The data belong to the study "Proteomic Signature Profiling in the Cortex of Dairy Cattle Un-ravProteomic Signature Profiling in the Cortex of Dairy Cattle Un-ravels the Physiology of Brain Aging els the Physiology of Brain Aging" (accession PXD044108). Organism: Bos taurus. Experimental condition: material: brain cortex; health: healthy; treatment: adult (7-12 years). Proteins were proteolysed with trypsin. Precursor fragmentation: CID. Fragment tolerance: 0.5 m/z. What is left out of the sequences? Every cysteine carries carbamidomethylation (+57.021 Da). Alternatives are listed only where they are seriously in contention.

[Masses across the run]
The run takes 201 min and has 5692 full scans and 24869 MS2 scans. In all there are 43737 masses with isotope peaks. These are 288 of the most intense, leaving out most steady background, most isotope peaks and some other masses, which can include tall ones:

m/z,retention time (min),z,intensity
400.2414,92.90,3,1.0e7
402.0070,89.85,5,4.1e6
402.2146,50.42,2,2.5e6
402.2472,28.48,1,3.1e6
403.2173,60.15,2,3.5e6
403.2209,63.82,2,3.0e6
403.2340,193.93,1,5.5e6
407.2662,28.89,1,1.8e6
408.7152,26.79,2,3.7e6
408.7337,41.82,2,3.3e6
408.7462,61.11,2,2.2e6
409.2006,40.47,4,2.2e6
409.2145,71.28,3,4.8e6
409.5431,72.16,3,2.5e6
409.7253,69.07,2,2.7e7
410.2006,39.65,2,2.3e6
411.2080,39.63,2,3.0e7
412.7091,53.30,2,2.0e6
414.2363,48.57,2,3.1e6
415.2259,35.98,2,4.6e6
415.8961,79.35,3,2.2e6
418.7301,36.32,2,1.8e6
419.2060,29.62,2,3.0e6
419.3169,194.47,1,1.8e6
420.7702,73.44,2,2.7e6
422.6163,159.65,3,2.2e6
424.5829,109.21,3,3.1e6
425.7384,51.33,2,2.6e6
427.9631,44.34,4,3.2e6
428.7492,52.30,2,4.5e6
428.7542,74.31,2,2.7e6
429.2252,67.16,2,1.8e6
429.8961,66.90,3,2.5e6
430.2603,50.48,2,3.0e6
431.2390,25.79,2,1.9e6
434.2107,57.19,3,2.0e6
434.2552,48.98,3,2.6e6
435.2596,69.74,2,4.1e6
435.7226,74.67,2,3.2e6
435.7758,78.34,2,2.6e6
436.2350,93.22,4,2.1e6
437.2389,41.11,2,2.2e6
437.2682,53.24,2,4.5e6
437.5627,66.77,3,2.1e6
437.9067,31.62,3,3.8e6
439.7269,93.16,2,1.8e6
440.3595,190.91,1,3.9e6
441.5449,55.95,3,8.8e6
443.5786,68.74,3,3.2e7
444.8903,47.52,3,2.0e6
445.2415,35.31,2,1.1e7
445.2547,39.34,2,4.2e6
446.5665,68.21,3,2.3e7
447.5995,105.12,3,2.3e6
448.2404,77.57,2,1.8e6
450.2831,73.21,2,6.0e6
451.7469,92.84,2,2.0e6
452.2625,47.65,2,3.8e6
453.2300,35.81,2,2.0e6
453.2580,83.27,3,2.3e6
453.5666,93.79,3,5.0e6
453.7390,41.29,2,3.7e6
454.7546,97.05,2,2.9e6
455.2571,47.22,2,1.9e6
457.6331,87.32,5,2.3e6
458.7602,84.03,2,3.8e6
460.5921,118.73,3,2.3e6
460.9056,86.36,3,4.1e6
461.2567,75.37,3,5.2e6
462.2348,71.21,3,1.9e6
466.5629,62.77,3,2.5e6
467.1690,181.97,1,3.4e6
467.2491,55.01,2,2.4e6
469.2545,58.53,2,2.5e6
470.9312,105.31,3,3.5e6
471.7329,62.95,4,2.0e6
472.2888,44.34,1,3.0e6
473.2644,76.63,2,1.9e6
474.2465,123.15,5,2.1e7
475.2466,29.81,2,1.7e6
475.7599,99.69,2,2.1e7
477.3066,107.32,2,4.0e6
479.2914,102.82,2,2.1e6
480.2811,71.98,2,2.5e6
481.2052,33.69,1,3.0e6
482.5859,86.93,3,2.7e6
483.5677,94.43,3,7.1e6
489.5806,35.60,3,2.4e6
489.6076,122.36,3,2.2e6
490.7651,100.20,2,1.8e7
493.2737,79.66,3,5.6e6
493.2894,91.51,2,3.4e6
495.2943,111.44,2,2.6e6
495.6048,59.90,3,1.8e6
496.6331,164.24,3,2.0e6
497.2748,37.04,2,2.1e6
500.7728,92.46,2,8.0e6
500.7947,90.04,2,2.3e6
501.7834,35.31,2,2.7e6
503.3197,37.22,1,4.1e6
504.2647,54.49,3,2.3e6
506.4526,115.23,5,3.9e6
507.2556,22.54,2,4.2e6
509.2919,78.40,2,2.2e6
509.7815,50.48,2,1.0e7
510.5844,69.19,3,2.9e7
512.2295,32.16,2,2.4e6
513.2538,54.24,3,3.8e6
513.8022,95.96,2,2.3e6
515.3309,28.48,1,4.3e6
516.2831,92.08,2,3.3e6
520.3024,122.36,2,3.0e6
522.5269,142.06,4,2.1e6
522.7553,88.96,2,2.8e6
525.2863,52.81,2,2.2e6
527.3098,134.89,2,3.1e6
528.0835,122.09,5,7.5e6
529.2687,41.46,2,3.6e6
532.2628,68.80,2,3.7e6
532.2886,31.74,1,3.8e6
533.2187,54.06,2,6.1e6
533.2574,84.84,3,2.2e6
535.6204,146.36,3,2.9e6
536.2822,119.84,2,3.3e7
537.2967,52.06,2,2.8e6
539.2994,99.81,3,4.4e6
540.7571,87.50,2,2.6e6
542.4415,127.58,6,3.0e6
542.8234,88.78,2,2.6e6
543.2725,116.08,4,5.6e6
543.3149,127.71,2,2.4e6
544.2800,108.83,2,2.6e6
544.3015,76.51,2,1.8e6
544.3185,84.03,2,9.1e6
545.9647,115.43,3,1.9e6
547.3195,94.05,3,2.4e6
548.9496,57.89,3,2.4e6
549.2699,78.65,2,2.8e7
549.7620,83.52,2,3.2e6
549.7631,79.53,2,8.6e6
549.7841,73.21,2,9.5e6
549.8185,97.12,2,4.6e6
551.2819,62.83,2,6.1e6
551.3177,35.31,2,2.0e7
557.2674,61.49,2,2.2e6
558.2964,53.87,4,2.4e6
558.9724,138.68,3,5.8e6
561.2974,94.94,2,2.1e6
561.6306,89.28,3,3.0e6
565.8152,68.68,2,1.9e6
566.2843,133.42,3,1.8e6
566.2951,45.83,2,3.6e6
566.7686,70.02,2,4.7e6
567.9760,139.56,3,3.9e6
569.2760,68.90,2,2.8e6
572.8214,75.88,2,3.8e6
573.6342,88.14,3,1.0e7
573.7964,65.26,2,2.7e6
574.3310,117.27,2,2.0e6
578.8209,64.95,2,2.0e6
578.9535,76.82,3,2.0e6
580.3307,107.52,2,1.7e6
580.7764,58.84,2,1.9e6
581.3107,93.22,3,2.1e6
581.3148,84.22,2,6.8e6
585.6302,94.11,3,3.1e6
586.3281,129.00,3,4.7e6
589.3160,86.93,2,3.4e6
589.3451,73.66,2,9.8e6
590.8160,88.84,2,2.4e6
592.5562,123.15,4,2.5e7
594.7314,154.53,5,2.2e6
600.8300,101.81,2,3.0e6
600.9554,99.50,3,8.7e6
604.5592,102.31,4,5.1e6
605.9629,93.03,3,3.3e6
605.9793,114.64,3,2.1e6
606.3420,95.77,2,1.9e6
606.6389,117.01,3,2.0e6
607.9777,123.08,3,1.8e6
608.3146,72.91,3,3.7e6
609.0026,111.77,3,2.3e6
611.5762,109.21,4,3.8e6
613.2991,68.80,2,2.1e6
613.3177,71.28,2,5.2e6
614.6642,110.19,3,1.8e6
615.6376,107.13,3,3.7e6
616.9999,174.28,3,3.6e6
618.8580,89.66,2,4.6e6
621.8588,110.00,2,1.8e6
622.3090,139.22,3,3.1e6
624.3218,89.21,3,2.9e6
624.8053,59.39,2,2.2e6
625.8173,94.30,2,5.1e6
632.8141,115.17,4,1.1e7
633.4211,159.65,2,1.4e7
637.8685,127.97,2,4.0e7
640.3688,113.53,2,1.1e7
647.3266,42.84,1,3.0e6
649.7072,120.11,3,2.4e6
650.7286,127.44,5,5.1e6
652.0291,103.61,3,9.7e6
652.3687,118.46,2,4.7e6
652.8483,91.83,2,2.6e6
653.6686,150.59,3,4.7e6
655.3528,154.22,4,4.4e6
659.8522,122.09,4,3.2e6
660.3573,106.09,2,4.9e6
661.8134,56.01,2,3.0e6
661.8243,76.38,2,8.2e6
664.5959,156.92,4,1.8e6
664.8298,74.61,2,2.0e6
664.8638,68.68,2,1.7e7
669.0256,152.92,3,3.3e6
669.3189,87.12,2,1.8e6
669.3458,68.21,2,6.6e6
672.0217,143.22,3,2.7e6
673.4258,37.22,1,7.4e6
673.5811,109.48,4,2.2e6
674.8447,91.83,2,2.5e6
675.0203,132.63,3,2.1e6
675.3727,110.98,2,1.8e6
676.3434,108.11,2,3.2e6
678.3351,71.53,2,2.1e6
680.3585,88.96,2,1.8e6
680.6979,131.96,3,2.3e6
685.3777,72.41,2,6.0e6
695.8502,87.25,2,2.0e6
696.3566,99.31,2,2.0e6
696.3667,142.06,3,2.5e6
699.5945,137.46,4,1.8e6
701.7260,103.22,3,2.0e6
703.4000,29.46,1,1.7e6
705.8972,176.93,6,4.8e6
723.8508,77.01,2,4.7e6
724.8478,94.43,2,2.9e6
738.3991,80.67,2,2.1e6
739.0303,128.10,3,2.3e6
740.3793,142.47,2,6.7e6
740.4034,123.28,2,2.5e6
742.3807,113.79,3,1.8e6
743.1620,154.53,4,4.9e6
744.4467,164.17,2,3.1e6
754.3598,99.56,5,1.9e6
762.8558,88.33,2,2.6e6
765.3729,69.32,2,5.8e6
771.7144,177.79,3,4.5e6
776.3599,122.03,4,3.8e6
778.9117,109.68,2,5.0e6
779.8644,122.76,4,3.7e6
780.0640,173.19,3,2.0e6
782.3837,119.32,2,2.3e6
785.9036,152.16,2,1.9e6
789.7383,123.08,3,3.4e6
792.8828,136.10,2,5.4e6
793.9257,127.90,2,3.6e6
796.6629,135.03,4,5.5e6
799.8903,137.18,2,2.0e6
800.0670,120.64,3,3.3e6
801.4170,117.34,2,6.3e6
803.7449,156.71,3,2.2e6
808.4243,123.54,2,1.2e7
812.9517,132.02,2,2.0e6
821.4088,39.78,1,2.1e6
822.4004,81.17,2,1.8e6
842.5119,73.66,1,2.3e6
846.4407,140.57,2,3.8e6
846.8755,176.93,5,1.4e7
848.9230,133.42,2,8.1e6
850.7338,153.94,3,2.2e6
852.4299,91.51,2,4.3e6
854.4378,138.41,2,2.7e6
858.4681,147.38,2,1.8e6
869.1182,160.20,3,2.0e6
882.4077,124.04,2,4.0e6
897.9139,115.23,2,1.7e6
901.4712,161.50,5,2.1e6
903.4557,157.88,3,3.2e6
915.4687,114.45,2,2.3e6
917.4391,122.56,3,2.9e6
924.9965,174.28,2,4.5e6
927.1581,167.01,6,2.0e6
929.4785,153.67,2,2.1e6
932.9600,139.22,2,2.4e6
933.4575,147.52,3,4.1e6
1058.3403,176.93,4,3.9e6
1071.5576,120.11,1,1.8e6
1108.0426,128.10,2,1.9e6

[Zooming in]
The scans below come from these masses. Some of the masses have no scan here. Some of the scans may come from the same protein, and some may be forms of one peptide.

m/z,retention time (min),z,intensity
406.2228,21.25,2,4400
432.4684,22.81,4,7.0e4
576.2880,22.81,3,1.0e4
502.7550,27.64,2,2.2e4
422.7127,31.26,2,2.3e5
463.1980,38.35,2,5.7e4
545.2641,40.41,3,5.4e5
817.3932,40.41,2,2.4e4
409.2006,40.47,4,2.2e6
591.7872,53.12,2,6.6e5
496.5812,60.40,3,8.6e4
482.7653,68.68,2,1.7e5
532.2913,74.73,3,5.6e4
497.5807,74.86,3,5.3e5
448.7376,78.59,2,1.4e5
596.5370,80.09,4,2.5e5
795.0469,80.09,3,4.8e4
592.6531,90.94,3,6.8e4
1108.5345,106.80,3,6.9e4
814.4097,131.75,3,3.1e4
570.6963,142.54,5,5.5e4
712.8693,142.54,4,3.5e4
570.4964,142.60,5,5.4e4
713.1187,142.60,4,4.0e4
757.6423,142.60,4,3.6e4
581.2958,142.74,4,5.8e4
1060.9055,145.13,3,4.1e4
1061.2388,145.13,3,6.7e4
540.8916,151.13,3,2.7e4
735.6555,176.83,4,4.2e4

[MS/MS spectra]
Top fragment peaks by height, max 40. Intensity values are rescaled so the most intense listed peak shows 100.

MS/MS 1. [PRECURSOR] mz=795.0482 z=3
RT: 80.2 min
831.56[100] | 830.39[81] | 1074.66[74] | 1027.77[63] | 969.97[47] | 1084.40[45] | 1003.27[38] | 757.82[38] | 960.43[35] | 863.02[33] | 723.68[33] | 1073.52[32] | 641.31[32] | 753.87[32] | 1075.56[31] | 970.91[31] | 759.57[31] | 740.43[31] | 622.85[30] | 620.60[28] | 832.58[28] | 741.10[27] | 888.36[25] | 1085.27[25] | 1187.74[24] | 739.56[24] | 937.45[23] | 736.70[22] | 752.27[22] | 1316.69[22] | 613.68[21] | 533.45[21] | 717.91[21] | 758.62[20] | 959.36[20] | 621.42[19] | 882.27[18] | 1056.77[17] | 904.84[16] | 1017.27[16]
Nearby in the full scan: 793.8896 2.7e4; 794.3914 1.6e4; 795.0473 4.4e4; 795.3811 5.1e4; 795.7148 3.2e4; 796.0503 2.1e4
What each peak is: 613.68 [y(15)^3+]; 863.02 [y(14)^2+]; 882.27 [b(15)^2+]; 969.97 [y(16)^2+]; 1003.27 [b(17)^2+]; 1027.77 [y(17)^2+]; 1084.40 [y(18)^2+]
Candidate sequences:
- SELDTIDSQHRVHEDIEMTK, probable
Protein: Amino acid transporter (SLC1A2, A0AAA9TV02)

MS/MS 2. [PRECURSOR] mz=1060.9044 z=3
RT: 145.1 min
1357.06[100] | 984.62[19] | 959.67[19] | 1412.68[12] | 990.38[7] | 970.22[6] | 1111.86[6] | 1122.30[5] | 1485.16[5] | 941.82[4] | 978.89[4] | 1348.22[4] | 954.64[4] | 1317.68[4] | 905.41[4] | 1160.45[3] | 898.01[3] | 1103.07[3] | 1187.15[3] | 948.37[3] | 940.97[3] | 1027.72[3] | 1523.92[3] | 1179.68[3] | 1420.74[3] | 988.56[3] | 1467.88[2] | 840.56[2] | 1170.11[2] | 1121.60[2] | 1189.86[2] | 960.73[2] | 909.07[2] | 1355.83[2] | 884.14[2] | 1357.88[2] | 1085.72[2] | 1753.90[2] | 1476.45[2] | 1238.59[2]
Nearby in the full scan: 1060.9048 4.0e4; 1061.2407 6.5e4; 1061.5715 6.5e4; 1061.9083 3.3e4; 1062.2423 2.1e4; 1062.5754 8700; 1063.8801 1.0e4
What each peak is: 840.56 [y(15)^2+]; 959.67 [y(8)]; 960.73 [y(8) isotope]; 970.22 [b(17)^2+]; 984.62 [y(26)-18^3+ or y(26)-17^3+]; 1027.72 [y(18)^2+]; 1111.86 [b(20)^2+]; 1121.60 [y(20)^2+]; 1187.15 [y(21)^2+]; 1355.83 [y(12)]; 1357.06 [y(24)^2+]; 1412.68 [y(25)-17^2+]; 1420.74 [y(25)^2+]; 1523.92 [y(14)]
Candidate sequences:
- LVQQPQNMSTFINRPALGILPPENFVEK, probable
Protein: 4-aminobutyrate aminotransferase, mitochondrial (ABAT, F1MFB7)

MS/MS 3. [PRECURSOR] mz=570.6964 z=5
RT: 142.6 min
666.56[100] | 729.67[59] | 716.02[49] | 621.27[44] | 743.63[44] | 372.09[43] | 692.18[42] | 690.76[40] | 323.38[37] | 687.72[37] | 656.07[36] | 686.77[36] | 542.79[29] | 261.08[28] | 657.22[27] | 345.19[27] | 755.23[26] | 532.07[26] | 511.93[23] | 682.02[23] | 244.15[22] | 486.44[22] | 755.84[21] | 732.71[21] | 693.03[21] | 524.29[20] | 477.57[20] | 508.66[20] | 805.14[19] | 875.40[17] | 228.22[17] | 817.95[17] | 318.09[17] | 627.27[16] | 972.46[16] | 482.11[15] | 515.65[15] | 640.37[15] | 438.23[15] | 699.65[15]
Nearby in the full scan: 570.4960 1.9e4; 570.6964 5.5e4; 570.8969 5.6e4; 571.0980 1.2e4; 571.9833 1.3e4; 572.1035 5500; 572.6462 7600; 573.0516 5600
What each peak is: 228.22 [b(2)]; 323.38 [y(5)^2+]; 345.19 [y(3)]; 482.11 [y(4)]; 621.27 [y(16)^3+]; 627.27 [y(5)-18 or b(12)-18^2+]; 666.56 [y(11)^2+]; 716.02 [y(12)^2+]; 817.95 [y(14)^2+]
Candidate sequences:
- QVGNKTECALLGFVSDLKQDYHAVR as its M+1 isotope, favoured
- QVGN[+0.9840]KTECALLGFVSDLKQDYHAVR, outside chance
Protein: Plasma membrane calcium-transporting ATPase 4 (ATP2B4, D3K0R6)

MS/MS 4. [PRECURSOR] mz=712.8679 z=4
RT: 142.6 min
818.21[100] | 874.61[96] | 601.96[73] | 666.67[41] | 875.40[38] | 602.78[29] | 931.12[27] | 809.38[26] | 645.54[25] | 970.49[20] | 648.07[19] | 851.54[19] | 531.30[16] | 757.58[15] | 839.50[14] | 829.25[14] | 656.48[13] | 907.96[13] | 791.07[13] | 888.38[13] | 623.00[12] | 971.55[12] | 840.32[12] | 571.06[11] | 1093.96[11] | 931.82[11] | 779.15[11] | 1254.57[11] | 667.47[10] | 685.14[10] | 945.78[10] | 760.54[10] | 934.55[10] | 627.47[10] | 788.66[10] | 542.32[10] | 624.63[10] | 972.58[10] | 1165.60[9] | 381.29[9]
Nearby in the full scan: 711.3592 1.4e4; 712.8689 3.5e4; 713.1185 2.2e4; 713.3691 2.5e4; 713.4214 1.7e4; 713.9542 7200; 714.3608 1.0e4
What each peak is: 623.00 [y(10)^2+]; 627.47 [y(5)-18 or b(12)-18^2+]; 645.54 [y(5)]; 666.67 [y(11)^2+]; 757.58 [b(7)]; 760.54 [y(6)]; 818.21 [y(14)^2+]; 851.54 [b(16)-18^2+]; 874.61 [y(15)^2+]; 888.38 [y(7)]; 907.96 [y(24)^3+ or b(17)-18^2+]; 931.12 [y(16)^2+]; 970.49 [b(9)-18]; 971.55 [b(9)-18 isotope]
Candidate sequences:
- QVGNKTECALLGFVSDLKQDYHAVR, probable
Protein: Plasma membrane calcium-transporting ATPase 4 (ATP2B4, D3K0R6)

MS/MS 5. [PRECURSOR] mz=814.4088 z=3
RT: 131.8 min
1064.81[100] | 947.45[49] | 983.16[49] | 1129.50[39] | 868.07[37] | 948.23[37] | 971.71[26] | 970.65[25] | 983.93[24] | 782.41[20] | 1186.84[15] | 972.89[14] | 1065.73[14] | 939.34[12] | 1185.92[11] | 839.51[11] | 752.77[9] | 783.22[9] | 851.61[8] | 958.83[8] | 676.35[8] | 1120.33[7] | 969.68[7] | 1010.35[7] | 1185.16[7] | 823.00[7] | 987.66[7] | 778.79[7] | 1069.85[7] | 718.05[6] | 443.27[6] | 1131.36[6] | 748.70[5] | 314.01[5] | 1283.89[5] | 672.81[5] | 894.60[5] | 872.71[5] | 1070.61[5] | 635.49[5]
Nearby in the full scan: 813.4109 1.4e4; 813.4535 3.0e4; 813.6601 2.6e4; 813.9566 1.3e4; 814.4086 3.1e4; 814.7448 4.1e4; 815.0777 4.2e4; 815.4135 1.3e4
What each peak is: 314.01 [b(3)]; 718.05 [y(13)^2+]; 782.41 [y(14)^2+]; 851.61 [y(7)]; 947.45 [y(17)^2+]; 983.16 [y(18)^2+]; 1064.81 [y(19)^2+]; 1129.50 [y(20)^2+]; 1185.92 [y(21)^2+]
Candidate sequences:
- ALEYACGIEAEVVGKPSPEFFK, probable
Protein: Phospholysine phosphohistidine inorganic pyrophosphate phosphatase (LHPP, Q0VD18)

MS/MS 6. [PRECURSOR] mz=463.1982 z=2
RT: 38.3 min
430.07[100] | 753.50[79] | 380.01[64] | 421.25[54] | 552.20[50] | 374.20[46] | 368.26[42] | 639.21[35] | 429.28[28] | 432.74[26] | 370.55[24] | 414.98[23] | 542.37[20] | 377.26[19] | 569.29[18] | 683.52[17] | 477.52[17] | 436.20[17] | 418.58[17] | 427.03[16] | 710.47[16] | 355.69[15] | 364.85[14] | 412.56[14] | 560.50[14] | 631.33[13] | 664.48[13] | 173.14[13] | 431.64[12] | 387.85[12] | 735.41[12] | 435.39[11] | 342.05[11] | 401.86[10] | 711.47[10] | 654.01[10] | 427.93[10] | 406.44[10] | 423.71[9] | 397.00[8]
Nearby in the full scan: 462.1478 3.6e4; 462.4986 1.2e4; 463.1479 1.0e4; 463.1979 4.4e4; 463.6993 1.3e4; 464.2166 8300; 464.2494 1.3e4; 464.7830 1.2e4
What each peak is: 173.14 [b(2)]; 374.20 [b(4)]; 377.26 [y(6)^2+]; 421.25 [y(3)]; 552.20 [y(4)]; 639.21 [y(5)]; 753.50 [y(6)]
Candidate sequences:
- ATNSMMDR, secure
Protein: Neural cell adhesion molecule L1 (L1CAM, E1BBI3)

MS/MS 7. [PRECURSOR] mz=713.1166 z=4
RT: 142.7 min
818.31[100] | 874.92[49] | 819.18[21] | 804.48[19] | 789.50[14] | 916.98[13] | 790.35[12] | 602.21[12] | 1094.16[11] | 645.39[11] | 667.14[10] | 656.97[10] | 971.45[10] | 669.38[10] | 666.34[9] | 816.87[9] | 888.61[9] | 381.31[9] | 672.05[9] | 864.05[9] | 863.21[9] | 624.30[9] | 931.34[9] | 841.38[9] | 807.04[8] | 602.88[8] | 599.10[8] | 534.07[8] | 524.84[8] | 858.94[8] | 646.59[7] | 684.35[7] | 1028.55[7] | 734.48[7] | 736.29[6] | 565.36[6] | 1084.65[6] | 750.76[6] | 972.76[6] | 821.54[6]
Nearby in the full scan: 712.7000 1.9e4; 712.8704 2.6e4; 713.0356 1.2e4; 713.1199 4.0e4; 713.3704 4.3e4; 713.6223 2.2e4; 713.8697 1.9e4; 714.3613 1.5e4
What each peak is: 565.36 [y(9)^2+]; 645.39 [y(5)]; 666.34 [y(11)^2+]; 789.50 [y(13)^2+]; 818.31 [y(14)^2+]; 874.92 [y(15)^2+ or y(23)^3+]; 888.61 [y(7)]; 916.98 [b(17)^2+]; 931.34 [y(16)^2+]; 971.45 [b(9)-17]; 1084.65 [b(10)-17]
Candidate sequences:
- QVGNKTECALLGFVSDLKQDYHAVR as its M+1 isotope, uncertain
- QVGN[+0.9840]KTECALLGFVSDLKQDYHAVR, outside chance
- Q[+0.9840]VGNKTECALLGFVSDLKQDYHAVR, outside chance
Protein: Plasma membrane calcium-transporting ATPase 4 (ATP2B4, D3K0R6), if the peptide is right

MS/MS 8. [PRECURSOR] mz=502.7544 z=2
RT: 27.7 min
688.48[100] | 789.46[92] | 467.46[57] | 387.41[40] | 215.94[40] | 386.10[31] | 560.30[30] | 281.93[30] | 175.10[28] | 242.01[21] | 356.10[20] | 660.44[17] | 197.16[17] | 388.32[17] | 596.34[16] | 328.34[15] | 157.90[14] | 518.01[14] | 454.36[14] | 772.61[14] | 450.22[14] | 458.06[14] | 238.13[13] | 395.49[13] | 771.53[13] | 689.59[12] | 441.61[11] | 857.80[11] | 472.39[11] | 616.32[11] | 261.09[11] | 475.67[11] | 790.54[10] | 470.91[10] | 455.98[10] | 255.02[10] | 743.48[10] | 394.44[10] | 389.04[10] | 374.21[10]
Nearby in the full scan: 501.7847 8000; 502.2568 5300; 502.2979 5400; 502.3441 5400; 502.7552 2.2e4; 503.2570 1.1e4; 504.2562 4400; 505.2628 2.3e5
What each peak is: 215.94 [b(2)]; 261.09 [y(2)]; 374.21 [y(3)]; 395.49 [y(7)^2+]; 560.30 [y(5)]; 688.48 [y(6)]; 689.59 [y(6) isotope]; 789.46 [y(7)]; 790.54 [y(7) isotope]
Candidate sequences:
- SQTQADLNK, secure
Protein: Spectrin beta chain (SPTB, F1MKE9)

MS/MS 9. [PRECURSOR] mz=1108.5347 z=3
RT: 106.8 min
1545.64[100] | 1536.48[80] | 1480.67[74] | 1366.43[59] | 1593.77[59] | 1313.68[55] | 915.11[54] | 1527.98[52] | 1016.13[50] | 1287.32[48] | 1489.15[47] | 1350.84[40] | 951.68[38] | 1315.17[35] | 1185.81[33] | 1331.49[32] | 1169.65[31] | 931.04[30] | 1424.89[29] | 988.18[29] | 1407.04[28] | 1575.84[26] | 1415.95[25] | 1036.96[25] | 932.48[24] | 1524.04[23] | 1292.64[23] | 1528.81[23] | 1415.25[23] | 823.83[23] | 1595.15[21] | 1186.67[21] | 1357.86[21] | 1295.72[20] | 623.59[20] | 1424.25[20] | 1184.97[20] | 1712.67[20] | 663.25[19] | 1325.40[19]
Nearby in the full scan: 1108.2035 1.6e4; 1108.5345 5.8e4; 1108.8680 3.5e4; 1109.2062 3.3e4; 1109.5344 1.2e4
What each peak is: 623.59 [y(5)]; 663.25 [b(6)]; 915.11 [y(16)^2+]; 932.48 [b(18)-18^2+]; 951.68 [y(8)]; 1016.13 [y(18)^2+]; 1185.81 [y(10)]; 1287.32 [y(23)^2+]; 1292.64 [b(12)]; 1295.72 [y(11)-18]; 1313.68 [y(11)]; 1315.17 [b(24)^2+]; 1350.84 [b(25)^2+]; 1366.43 [y(25)^2+]; 1407.04 [y(26)-18^2+]; 1415.25 [b(26)-18^2+]; 1415.95 [y(26)^2+]; 1424.25 [b(26)^2+]; 1480.67 [y(27)^2+]; 1489.15 [b(27)^2+]; 1524.04 [y(28)^2+]; 1536.48 [b(28)-18^2+]; 1545.64 [b(28)^2+]; 1575.84 [b(15)-18]; 1593.77 [b(15)]
Candidate sequences:
- YLSEVASGDNKQTTVSNSQQAYQEAFEISK as its M+1 isotope, uncertain
- YLSEVASGDNKQTTVSN[+0.9840]SQQAYQEAFEISK, outside chance
- YLSEVASGDN[+0.9840]KQTTVSNSQQAYQEAFEISK, outside chance
Protein: 14-3-3 protein beta/alpha (YWHAB, P68250), if the peptide is right

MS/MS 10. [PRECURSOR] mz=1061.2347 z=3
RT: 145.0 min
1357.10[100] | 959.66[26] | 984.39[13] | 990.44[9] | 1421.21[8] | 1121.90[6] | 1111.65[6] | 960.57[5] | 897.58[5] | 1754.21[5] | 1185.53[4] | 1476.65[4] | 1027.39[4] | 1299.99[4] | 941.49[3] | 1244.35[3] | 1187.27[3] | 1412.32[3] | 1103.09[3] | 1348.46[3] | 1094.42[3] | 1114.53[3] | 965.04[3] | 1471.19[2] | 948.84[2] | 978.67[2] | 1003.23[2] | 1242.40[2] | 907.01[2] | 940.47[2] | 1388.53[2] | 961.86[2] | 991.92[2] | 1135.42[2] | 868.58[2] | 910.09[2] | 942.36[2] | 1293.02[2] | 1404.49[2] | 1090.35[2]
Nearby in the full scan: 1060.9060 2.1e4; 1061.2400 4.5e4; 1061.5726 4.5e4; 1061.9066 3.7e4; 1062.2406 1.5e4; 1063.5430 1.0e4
What each peak is: 897.58 [y(16)^2+]; 940.47 [b(8)]; 941.49 [y(8)-18]; 942.36 [y(8)-18 isotope]; 959.66 [y(8)]; 960.57 [y(8) isotope]; 984.39 [y(26)-18^3+]; 1027.39 [b(9)]; 1103.09 [b(20)-18^2+]; 1185.53 [y(10)]; 1187.27 [y(21)^2+]; 1357.10 [y(24)^2+]; 1412.32 [y(25)-18^2+]; 1421.21 [y(25)^2+]
Candidate sequences:
- LVQQPQN[+0.9840]MSTFINRPALGILPPENFVEK, outside chance
- LVQQPQ[+0.9840]NMSTFINRPALGILPPENFVEK, outside chance
- LVQQ[+0.9840]PQNMSTFINRPALGILPPENFVEK, outside chance
Protein: 4-aminobutyrate aminotransferase, mitochondrial (ABAT, F1MFB7), if the peptide is right

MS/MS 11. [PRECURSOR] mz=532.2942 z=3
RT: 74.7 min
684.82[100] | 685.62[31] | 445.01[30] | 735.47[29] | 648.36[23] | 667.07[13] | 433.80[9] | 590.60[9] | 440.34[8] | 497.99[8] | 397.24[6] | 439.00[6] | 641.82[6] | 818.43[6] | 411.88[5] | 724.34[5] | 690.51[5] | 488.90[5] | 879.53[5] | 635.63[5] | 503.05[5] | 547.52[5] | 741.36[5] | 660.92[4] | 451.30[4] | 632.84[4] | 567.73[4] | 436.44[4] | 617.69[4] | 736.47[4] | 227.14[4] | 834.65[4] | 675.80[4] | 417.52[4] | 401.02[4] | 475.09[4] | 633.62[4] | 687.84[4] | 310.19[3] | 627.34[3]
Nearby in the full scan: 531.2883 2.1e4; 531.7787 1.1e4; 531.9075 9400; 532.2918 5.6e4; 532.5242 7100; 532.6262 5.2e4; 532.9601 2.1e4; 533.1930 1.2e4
What each peak is: 227.14 [b(2)]; 397.24 [b(4)-18]; 411.88 [y(7)^2+]; 440.34 [y(3) or y(8)^2+]; 547.52 [y(10)^2+]; 590.60 [y(11)^2+]; 684.82 [y(13)^2+]; 741.36 [y(14)^2+]; 879.53 [y(8)]
Candidate sequences:
- ILSTSTIGPEGVHQR, secure
Protein: Paralemmin 2 (PALM2, A0ABI0P5V1)

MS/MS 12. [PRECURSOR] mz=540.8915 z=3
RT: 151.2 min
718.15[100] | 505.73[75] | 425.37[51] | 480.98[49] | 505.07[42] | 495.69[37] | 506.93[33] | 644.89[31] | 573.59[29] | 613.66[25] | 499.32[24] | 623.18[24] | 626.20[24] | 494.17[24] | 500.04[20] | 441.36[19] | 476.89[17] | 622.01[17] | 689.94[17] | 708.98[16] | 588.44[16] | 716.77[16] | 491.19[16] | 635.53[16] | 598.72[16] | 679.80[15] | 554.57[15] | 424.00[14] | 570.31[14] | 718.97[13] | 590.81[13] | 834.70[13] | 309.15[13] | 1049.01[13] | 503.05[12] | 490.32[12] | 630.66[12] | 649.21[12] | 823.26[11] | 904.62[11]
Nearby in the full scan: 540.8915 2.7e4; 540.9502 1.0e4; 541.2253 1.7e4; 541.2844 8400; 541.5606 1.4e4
What each peak is: none made
Candidate sequences: not identified

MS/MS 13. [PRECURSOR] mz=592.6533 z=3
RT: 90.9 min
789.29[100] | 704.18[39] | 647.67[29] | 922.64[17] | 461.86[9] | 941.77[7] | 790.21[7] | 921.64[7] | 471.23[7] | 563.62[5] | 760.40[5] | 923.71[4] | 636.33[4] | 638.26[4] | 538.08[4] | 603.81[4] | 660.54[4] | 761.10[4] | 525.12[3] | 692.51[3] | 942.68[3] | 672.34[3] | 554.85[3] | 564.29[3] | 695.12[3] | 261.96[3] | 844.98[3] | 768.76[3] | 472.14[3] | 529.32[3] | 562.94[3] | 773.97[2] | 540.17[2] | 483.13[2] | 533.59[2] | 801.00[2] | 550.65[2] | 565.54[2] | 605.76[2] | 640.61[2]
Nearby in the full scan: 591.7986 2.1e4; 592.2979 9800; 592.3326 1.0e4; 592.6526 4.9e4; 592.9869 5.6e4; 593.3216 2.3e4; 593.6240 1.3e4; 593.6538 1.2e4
What each peak is: 471.23 [y(8)^2+]; 529.32 [y(4)]; 603.81 [y(11)^2+]; 647.67 [y(12)^2+]; 704.18 [y(13)^2+]; 760.40 [y(14)^2+]; 789.29 [y(15)^2+]
Candidate sequences:
- AQGLLSAGHPEGEQIIR, secure
Protein: Spectrin beta chain (SPTB, F1MKE9)

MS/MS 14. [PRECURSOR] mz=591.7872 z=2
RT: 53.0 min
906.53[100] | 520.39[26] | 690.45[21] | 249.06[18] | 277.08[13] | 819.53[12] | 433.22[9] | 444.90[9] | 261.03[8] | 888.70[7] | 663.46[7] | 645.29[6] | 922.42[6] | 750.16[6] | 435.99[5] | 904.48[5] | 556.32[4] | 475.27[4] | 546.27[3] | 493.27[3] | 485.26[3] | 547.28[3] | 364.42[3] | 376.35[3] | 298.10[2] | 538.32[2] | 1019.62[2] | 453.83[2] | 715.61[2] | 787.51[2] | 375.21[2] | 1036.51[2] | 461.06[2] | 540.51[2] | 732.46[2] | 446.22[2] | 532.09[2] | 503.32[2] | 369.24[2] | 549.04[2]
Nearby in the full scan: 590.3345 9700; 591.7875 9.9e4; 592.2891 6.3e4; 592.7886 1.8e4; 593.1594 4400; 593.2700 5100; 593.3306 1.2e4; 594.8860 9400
What each peak is: 249.06 [a(2)]; 261.03 [y(2) or y(5)^2+]; 277.08 [b(2)]; 364.42 [b(3)]; 376.35 [y(3)]; 433.22 [y(4)]; 444.90 [y(9)-18^2+]; 453.83 [y(9)^2+]; 475.27 [b(4)-18]; 493.27 [b(4)]; 520.39 [y(5)]; 645.29 [b(6)-18]; 663.46 [b(6)]; 690.45 [y(7)]; 732.46 [b(7)-18]; 819.53 [y(8)]; 888.70 [y(9)-18]; 904.48 [b(9)-18]; 906.53 [y(9)]; 922.42 [b(9)]; 1036.51 [b(10)]
Candidate sequences:
- YLSEVASGDNK, secure
Protein: 14-3-3 protein beta/alpha (YWHAB, P68250)

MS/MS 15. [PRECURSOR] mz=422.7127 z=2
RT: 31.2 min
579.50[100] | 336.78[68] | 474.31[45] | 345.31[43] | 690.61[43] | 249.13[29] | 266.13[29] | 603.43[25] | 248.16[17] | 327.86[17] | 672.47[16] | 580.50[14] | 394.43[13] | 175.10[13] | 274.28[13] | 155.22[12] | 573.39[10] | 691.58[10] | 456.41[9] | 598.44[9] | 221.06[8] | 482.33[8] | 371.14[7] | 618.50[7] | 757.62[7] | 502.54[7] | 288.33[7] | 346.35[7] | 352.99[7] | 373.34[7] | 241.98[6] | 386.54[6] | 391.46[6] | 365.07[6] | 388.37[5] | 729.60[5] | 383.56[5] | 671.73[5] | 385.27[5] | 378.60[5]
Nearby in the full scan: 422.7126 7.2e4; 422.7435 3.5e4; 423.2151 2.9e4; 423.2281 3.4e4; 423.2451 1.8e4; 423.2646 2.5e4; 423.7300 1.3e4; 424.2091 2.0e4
What each peak is: 155.22 [b(2)]; 175.10 [y(1)]; 274.28 [y(2)]; 336.78 [y(6)-18^2+]; 345.31 [y(3)]; 371.14 [b(4)]; 394.43 [y(7)^2+]; 456.41 [y(4)-18]; 474.31 [y(4)]; 482.33 [b(5)-18]; 603.43 [y(5)]; 672.47 [y(6)-18]; 690.61 [y(6)]; 691.58 [y(6) isotope]
Candidate sequences:
- GPSEEAVR, secure
Protein: Paralemmin-1 (PALM, F1N3Q4)

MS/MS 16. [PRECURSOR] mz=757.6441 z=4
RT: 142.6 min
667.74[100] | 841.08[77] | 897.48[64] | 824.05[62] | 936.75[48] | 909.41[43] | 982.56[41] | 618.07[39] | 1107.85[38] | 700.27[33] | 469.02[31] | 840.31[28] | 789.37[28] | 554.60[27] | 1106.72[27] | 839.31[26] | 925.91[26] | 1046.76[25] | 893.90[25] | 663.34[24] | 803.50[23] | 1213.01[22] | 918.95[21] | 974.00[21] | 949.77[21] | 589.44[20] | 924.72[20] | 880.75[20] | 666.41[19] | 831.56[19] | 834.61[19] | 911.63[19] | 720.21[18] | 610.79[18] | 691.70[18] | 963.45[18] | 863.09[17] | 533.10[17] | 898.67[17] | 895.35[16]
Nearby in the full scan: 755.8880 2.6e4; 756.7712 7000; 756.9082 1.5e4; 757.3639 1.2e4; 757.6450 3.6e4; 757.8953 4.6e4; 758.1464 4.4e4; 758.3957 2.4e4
What each peak is: 469.02 [y(8)^2+]; 589.44 [y(10)^2+]; 618.07 [y(11)^2+]; 824.05 [y(15)^2+]; 831.56 [y(23)^3+]; 839.31 [y(7)]; 841.08 [b(23)^3+]; 880.75 [y(16)^2+]; 895.35 [b(24)^3+]; 897.48 [b(16)^2+]; 909.41 [y(17)^2+]; 918.95 [b(25)^3+]; 925.91 [b(17)^2+]; 936.75 [y(8)]; 982.56 [b(18)^2+]; 1046.76 [b(19)^2+]
Candidate sequences:
- WYDAKEASMEGIVTIVGLKPETTYAVR, secure
Protein: Neural cell adhesion molecule 1 (NCAM1, P31836)

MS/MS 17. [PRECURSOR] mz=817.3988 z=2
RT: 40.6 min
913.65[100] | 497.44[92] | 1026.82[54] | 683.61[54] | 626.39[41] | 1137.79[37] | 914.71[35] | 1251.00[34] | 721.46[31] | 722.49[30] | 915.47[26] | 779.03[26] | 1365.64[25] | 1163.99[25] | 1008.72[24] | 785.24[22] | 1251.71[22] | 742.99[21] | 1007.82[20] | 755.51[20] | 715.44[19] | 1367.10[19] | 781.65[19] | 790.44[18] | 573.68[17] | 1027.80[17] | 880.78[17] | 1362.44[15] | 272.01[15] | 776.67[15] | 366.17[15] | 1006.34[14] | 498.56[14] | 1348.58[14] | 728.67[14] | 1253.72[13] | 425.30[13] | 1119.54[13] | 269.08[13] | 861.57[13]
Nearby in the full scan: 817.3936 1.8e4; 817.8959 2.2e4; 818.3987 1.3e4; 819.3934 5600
What each peak is: 269.08 [b(2)]; 366.17 [b(3)-18]; 497.44 [y(4)]; 498.56 [y(4) isotope]; 573.68 [y(10)-18^2+]; 626.39 [y(5)]; 683.61 [y(12)^2+]; 721.46 [b(6)]; 755.51 [y(6)]; 790.44 [b(7)-18]; 861.57 [b(8)-18]; 913.65 [y(8)]; 914.71 [y(8) isotope]; 1008.72 [b(9) or y(9)-18]; 1026.82 [y(9)]; 1027.80 [y(9) isotope]; 1119.54 [b(10)-18]; 1137.79 [b(10)]; 1163.99 [y(10)]; 1251.00 [y(11)]; 1365.64 [y(12)]
Candidate sequences:
- MHDSHLSAEEPKPR, probable
Protein: Amino acid transporter (SLC1A2, A0AAA9TV02)

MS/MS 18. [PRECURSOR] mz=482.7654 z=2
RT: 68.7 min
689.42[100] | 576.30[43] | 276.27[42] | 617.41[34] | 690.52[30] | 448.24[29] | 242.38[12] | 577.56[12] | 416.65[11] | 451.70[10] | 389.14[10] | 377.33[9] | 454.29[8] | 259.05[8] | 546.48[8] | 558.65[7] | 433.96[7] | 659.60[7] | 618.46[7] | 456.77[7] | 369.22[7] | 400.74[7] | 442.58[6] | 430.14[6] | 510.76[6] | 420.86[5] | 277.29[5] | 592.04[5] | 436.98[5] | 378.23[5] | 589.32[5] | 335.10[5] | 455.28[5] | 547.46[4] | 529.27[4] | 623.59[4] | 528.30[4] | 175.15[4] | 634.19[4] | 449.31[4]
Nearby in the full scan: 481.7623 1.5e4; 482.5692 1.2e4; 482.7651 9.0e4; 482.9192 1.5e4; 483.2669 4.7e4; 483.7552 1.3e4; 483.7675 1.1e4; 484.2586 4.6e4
What each peak is: 175.15 [y(1)]; 276.27 [y(2) or b(2)]; 377.33 [y(3)]; 389.14 [b(3)]; 448.24 [y(4)]; 449.31 [y(4) isotope]; 576.30 [y(5)]; 689.42 [y(6)]; 690.52 [y(6) isotope]
Candidate sequences:
- FQLQATTR, secure
Protein: Neural cell adhesion molecule L1 (L1CAM, E1BBI3)

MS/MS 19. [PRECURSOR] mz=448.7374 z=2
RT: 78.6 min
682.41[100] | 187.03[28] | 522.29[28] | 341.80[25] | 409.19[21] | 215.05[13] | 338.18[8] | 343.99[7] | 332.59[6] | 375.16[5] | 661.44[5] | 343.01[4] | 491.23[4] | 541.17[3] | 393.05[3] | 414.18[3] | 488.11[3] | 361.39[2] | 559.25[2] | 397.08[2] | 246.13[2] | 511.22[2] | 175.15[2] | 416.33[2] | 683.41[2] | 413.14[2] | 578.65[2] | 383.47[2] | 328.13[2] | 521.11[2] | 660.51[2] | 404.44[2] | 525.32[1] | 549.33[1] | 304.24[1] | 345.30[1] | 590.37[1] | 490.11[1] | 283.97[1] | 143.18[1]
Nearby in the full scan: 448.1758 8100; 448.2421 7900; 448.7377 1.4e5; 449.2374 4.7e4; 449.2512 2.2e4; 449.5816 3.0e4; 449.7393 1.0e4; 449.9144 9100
What each peak is: 175.15 [y(1)]; 187.03 [a(2)]; 215.05 [b(2)]; 338.18 [y(2)]; 341.80 [y(5)^2+]; 375.16 [b(3)]; 409.19 [y(3)]; 488.11 [b(4)]; 522.29 [y(4)]; 541.17 [b(5)-18]; 559.25 [b(5)]; 682.41 [y(5)]; 683.41 [y(5) isotope]
Candidate sequences:
- TLCIAYR, uncertain
- TICIAYR, uncertain
Protein: Plasma membrane calcium-transporting ATPase 4 (ATP2B4, D3K0R6)

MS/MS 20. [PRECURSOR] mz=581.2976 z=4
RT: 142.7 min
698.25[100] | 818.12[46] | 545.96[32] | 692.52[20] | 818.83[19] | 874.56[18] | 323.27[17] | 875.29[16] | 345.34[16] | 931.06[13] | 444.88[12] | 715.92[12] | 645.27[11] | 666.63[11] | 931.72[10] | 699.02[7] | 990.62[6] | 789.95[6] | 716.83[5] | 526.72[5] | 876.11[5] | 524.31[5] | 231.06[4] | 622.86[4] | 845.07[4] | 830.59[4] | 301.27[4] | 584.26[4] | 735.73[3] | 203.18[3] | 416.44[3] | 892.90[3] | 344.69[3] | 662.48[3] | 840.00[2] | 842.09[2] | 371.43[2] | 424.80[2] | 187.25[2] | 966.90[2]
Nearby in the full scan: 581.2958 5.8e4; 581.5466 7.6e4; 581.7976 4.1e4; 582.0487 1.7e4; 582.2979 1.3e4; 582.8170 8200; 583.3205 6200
Compared with scan 4, the neutral mass is about 526.28 Da lighter. Shared peaks include scan 4's y(5), y(10)^2+, y(11)^2+, y(14)^2+, y(15)^2+ and y(16)^2+. Shifted by that mass: scan 4's b(7) to 231.06 (b(2) here).
What each peak is: 203.18 [a(2)]; 231.06 [b(2)]; 323.27 [y(5)^2+]; 345.34 [y(3)]; 444.88 [y(7)^2+ or y(11)^3+]; 526.72 [y(13)^3+]; 545.96 [y(14)^3+]; 622.86 [y(10)^2+]; 645.27 [y(5)]; 666.63 [y(11)^2+]; 698.25 [y(18)^3+]; 715.92 [y(12)^2+]; 818.12 [y(14)^2+]; 874.56 [y(15)^2+]; 931.06 [y(16)^2+]
Candidate sequences:
- TECALLGFVSDLKQDYHAVR, secure
Protein: Plasma membrane calcium-transporting ATPase 4 (ATP2B4, D3K0R6)

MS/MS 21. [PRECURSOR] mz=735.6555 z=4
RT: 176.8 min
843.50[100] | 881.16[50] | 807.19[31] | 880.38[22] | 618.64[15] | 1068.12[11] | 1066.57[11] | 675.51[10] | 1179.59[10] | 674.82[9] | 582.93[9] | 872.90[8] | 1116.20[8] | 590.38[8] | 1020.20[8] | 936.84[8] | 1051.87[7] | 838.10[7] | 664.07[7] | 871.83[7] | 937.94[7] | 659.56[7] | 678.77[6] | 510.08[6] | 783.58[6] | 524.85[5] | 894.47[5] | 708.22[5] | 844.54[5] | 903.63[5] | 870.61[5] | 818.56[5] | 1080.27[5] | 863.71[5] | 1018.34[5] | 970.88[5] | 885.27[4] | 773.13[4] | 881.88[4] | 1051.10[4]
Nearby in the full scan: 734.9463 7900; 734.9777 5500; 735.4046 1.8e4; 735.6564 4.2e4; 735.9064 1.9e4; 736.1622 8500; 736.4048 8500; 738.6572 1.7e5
What each peak is: 582.93 [y(10)^2+]; 618.64 [y(11)^2+]; 674.82 [y(12)^2+]; 807.19 [y(14)^2+]; 843.50 [b(15)-18^2+ or y(22)^3+]; 880.38 [y(15)^2+]; 1051.10 [y(18)^2+]; 1066.57 [b(10)]; 1179.59 [b(11)]
Candidate sequences:
- QGLLPSLEDLLFYTIAEGQEKIPVHK as its M+1 isotope, probable
Protein: glutaminase (GLS, A0A3Q1NBH6)

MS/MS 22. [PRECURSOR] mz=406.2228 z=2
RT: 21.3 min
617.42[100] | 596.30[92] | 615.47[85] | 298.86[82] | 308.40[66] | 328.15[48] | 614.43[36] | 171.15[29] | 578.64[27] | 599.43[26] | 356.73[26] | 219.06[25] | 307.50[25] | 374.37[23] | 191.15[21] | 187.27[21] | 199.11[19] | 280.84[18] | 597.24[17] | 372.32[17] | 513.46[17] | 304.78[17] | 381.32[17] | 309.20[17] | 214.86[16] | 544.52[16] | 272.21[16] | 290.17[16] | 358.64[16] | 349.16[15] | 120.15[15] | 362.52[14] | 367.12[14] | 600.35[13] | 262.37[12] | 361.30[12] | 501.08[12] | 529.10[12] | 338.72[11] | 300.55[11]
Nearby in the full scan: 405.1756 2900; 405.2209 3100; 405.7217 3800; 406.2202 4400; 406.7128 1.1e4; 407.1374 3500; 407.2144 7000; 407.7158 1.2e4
What each peak is: none made
Candidate sequences: unassigned

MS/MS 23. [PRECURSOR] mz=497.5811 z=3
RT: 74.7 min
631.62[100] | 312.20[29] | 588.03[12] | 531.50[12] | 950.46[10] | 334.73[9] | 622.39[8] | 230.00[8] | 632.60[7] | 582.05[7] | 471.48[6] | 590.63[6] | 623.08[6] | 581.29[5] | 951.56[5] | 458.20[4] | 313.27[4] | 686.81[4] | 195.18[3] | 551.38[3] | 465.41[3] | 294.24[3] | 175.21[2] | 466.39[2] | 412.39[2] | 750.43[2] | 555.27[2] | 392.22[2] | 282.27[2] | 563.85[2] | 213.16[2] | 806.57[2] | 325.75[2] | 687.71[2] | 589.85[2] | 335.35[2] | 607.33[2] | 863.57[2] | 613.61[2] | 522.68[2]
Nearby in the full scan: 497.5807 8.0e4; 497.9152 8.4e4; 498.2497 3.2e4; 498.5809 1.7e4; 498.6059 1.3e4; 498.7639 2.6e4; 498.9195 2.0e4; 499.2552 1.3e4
What each peak is: 175.21 [y(1)]; 230.00 [b(2)]; 312.20 [y(2)]; 334.73 [y(5)^2+]; 531.50 [y(8)^2+]; 555.27 [y(4)]; 581.29 [b(10)-18^2+]; 588.03 [y(9)^2+]; 590.63 [b(10)^2+]; 622.39 [y(10)-18^2+]; 631.62 [y(10)^2+]
Candidate sequences:
- TQSIYDDLKN[+0.9840]HR, secure
Protein: Amino acid transporter (SLC1A2, A0AAA9TV02)

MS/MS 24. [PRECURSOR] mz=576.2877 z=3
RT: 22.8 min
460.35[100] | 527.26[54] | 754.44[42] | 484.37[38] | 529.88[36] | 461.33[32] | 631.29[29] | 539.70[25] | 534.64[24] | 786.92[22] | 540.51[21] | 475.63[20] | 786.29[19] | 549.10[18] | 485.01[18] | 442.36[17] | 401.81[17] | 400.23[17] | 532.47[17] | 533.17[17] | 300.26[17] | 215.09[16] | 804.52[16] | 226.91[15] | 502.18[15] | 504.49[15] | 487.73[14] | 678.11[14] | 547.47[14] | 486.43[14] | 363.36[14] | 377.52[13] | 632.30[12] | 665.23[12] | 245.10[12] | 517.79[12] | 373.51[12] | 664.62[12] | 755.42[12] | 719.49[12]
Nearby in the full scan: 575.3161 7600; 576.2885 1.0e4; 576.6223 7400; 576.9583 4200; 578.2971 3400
What each peak is: 400.23 [y(3)]; 484.37 [y(8)^2+]; 502.18 [b(4)]; 549.10 [y(9)^2+]; 631.29 [b(5)]; 632.30 [b(5) isotope]; 664.62 [b(11)^2+]; 678.11 [y(11)^2+]; 719.49 [b(12)-18^2+]; 754.44 [y(6)]; 755.42 [y(6) isotope]; 786.29 [y(13)^2+]
Candidate sequences:
- RSEEEEGRPQEKPR, secure
Protein: KIAA0513 (KIAA0513, A0A3Q1MHA5)

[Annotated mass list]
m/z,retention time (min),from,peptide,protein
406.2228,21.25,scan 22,no label,-
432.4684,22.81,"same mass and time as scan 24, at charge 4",RSEEEEGRPQEKPR,KIAA0513 (A0A3Q1MHA5)
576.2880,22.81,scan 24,RSEEEEGRPQEKPR,KIAA0513 (A0A3Q1MHA5)
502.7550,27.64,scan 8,SQTQADLNK,SPTB
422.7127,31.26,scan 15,GPSEEAVR,PALM
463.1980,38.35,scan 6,ATNSMMDR,L1CAM
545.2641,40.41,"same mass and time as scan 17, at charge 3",MHDSHLSAEEPKPR,SLC1A2
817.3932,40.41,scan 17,MHDSHLSAEEPKPR,SLC1A2
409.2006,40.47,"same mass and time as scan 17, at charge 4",MHDSHLSAEEPKPR,SLC1A2
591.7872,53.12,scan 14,YLSEVASGDNK,YWHAB
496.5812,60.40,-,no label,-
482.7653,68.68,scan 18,FQLQATTR,L1CAM
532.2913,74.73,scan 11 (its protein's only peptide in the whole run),ILSTSTIGPEGVHQR,PALM2 (rests on one peptide)
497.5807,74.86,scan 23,TQSIYDDLKN[+0.9840]HR,SLC1A2
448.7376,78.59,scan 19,TLCIAYR (I or L uncertain),ATP2B4
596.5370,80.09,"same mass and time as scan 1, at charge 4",SELDTIDSQHRVHEDIEMTK,SLC1A2
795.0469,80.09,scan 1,SELDTIDSQHRVHEDIEMTK,SLC1A2
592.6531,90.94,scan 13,AQGLLSAGHPEGEQIIR,SPTB
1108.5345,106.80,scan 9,YLSEVASGDNKQTTVSNSQQAYQEAFEISK as its M+1 isotope (uncertain),"YWHAB, if the peptide is right"
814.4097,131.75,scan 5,ALEYACGIEAEVVGKPSPEFFK,LHPP
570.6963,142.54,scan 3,QVGNKTECALLGFVSDLKQDYHAVR as its M+1 isotope (uncertain),ATP2B4
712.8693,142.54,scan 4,QVGNKTECALLGFVSDLKQDYHAVR,ATP2B4
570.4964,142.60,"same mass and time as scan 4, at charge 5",QVGNKTECALLGFVSDLKQDYHAVR,ATP2B4
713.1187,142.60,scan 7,QVGNKTECALLGFVSDLKQDYHAVR as its M+1 isotope (uncertain),"ATP2B4, if the peptide is right"
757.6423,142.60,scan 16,WYDAKEASMEGIVTIVGLKPETTYAVR,NCAM1
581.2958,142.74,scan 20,TECALLGFVSDLKQDYHAVR,ATP2B4
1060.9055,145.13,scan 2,LVQQPQNMSTFINRPALGILPPENFVEK,ABAT
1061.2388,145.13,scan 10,LVQQPQN[+0.9840]MSTFINRPALGILPPENFVEK (only a guess),"ABAT, if the peptide is right"
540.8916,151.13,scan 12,no label,-
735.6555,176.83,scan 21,QGLLPSLEDLLFYTIAEGQEKIPVHK as its M+1 isotope,GLS

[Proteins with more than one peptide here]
- Scans 1, 17 and 23: 3 peptides of Amino acid transporter (SLC1A2, A0AAA9TV02). These scans cover residues 18-31 and 499-530 of its 574 residues.
- Scans 3, 4, 19 and 20: 3 peptides of Plasma membrane calcium-transporting ATPase 4 (ATP2B4, D3K0R6). These scans cover residues 530-554 and 637-643 of its 1207 residues. Scan 7 may belong here too.
- Scans 6 and 18: 2 peptides of Neural cell adhesion molecule L1 (L1CAM, E1BBI3). These scans cover residues 231-238 and 991-998 of its 1257 residues.
- Scans 8 and 13: 2 peptides of Spectrin beta chain (SPTB, F1MKE9). These scans cover residues 1385-1393 and 1647-1663 of its 2331 residues.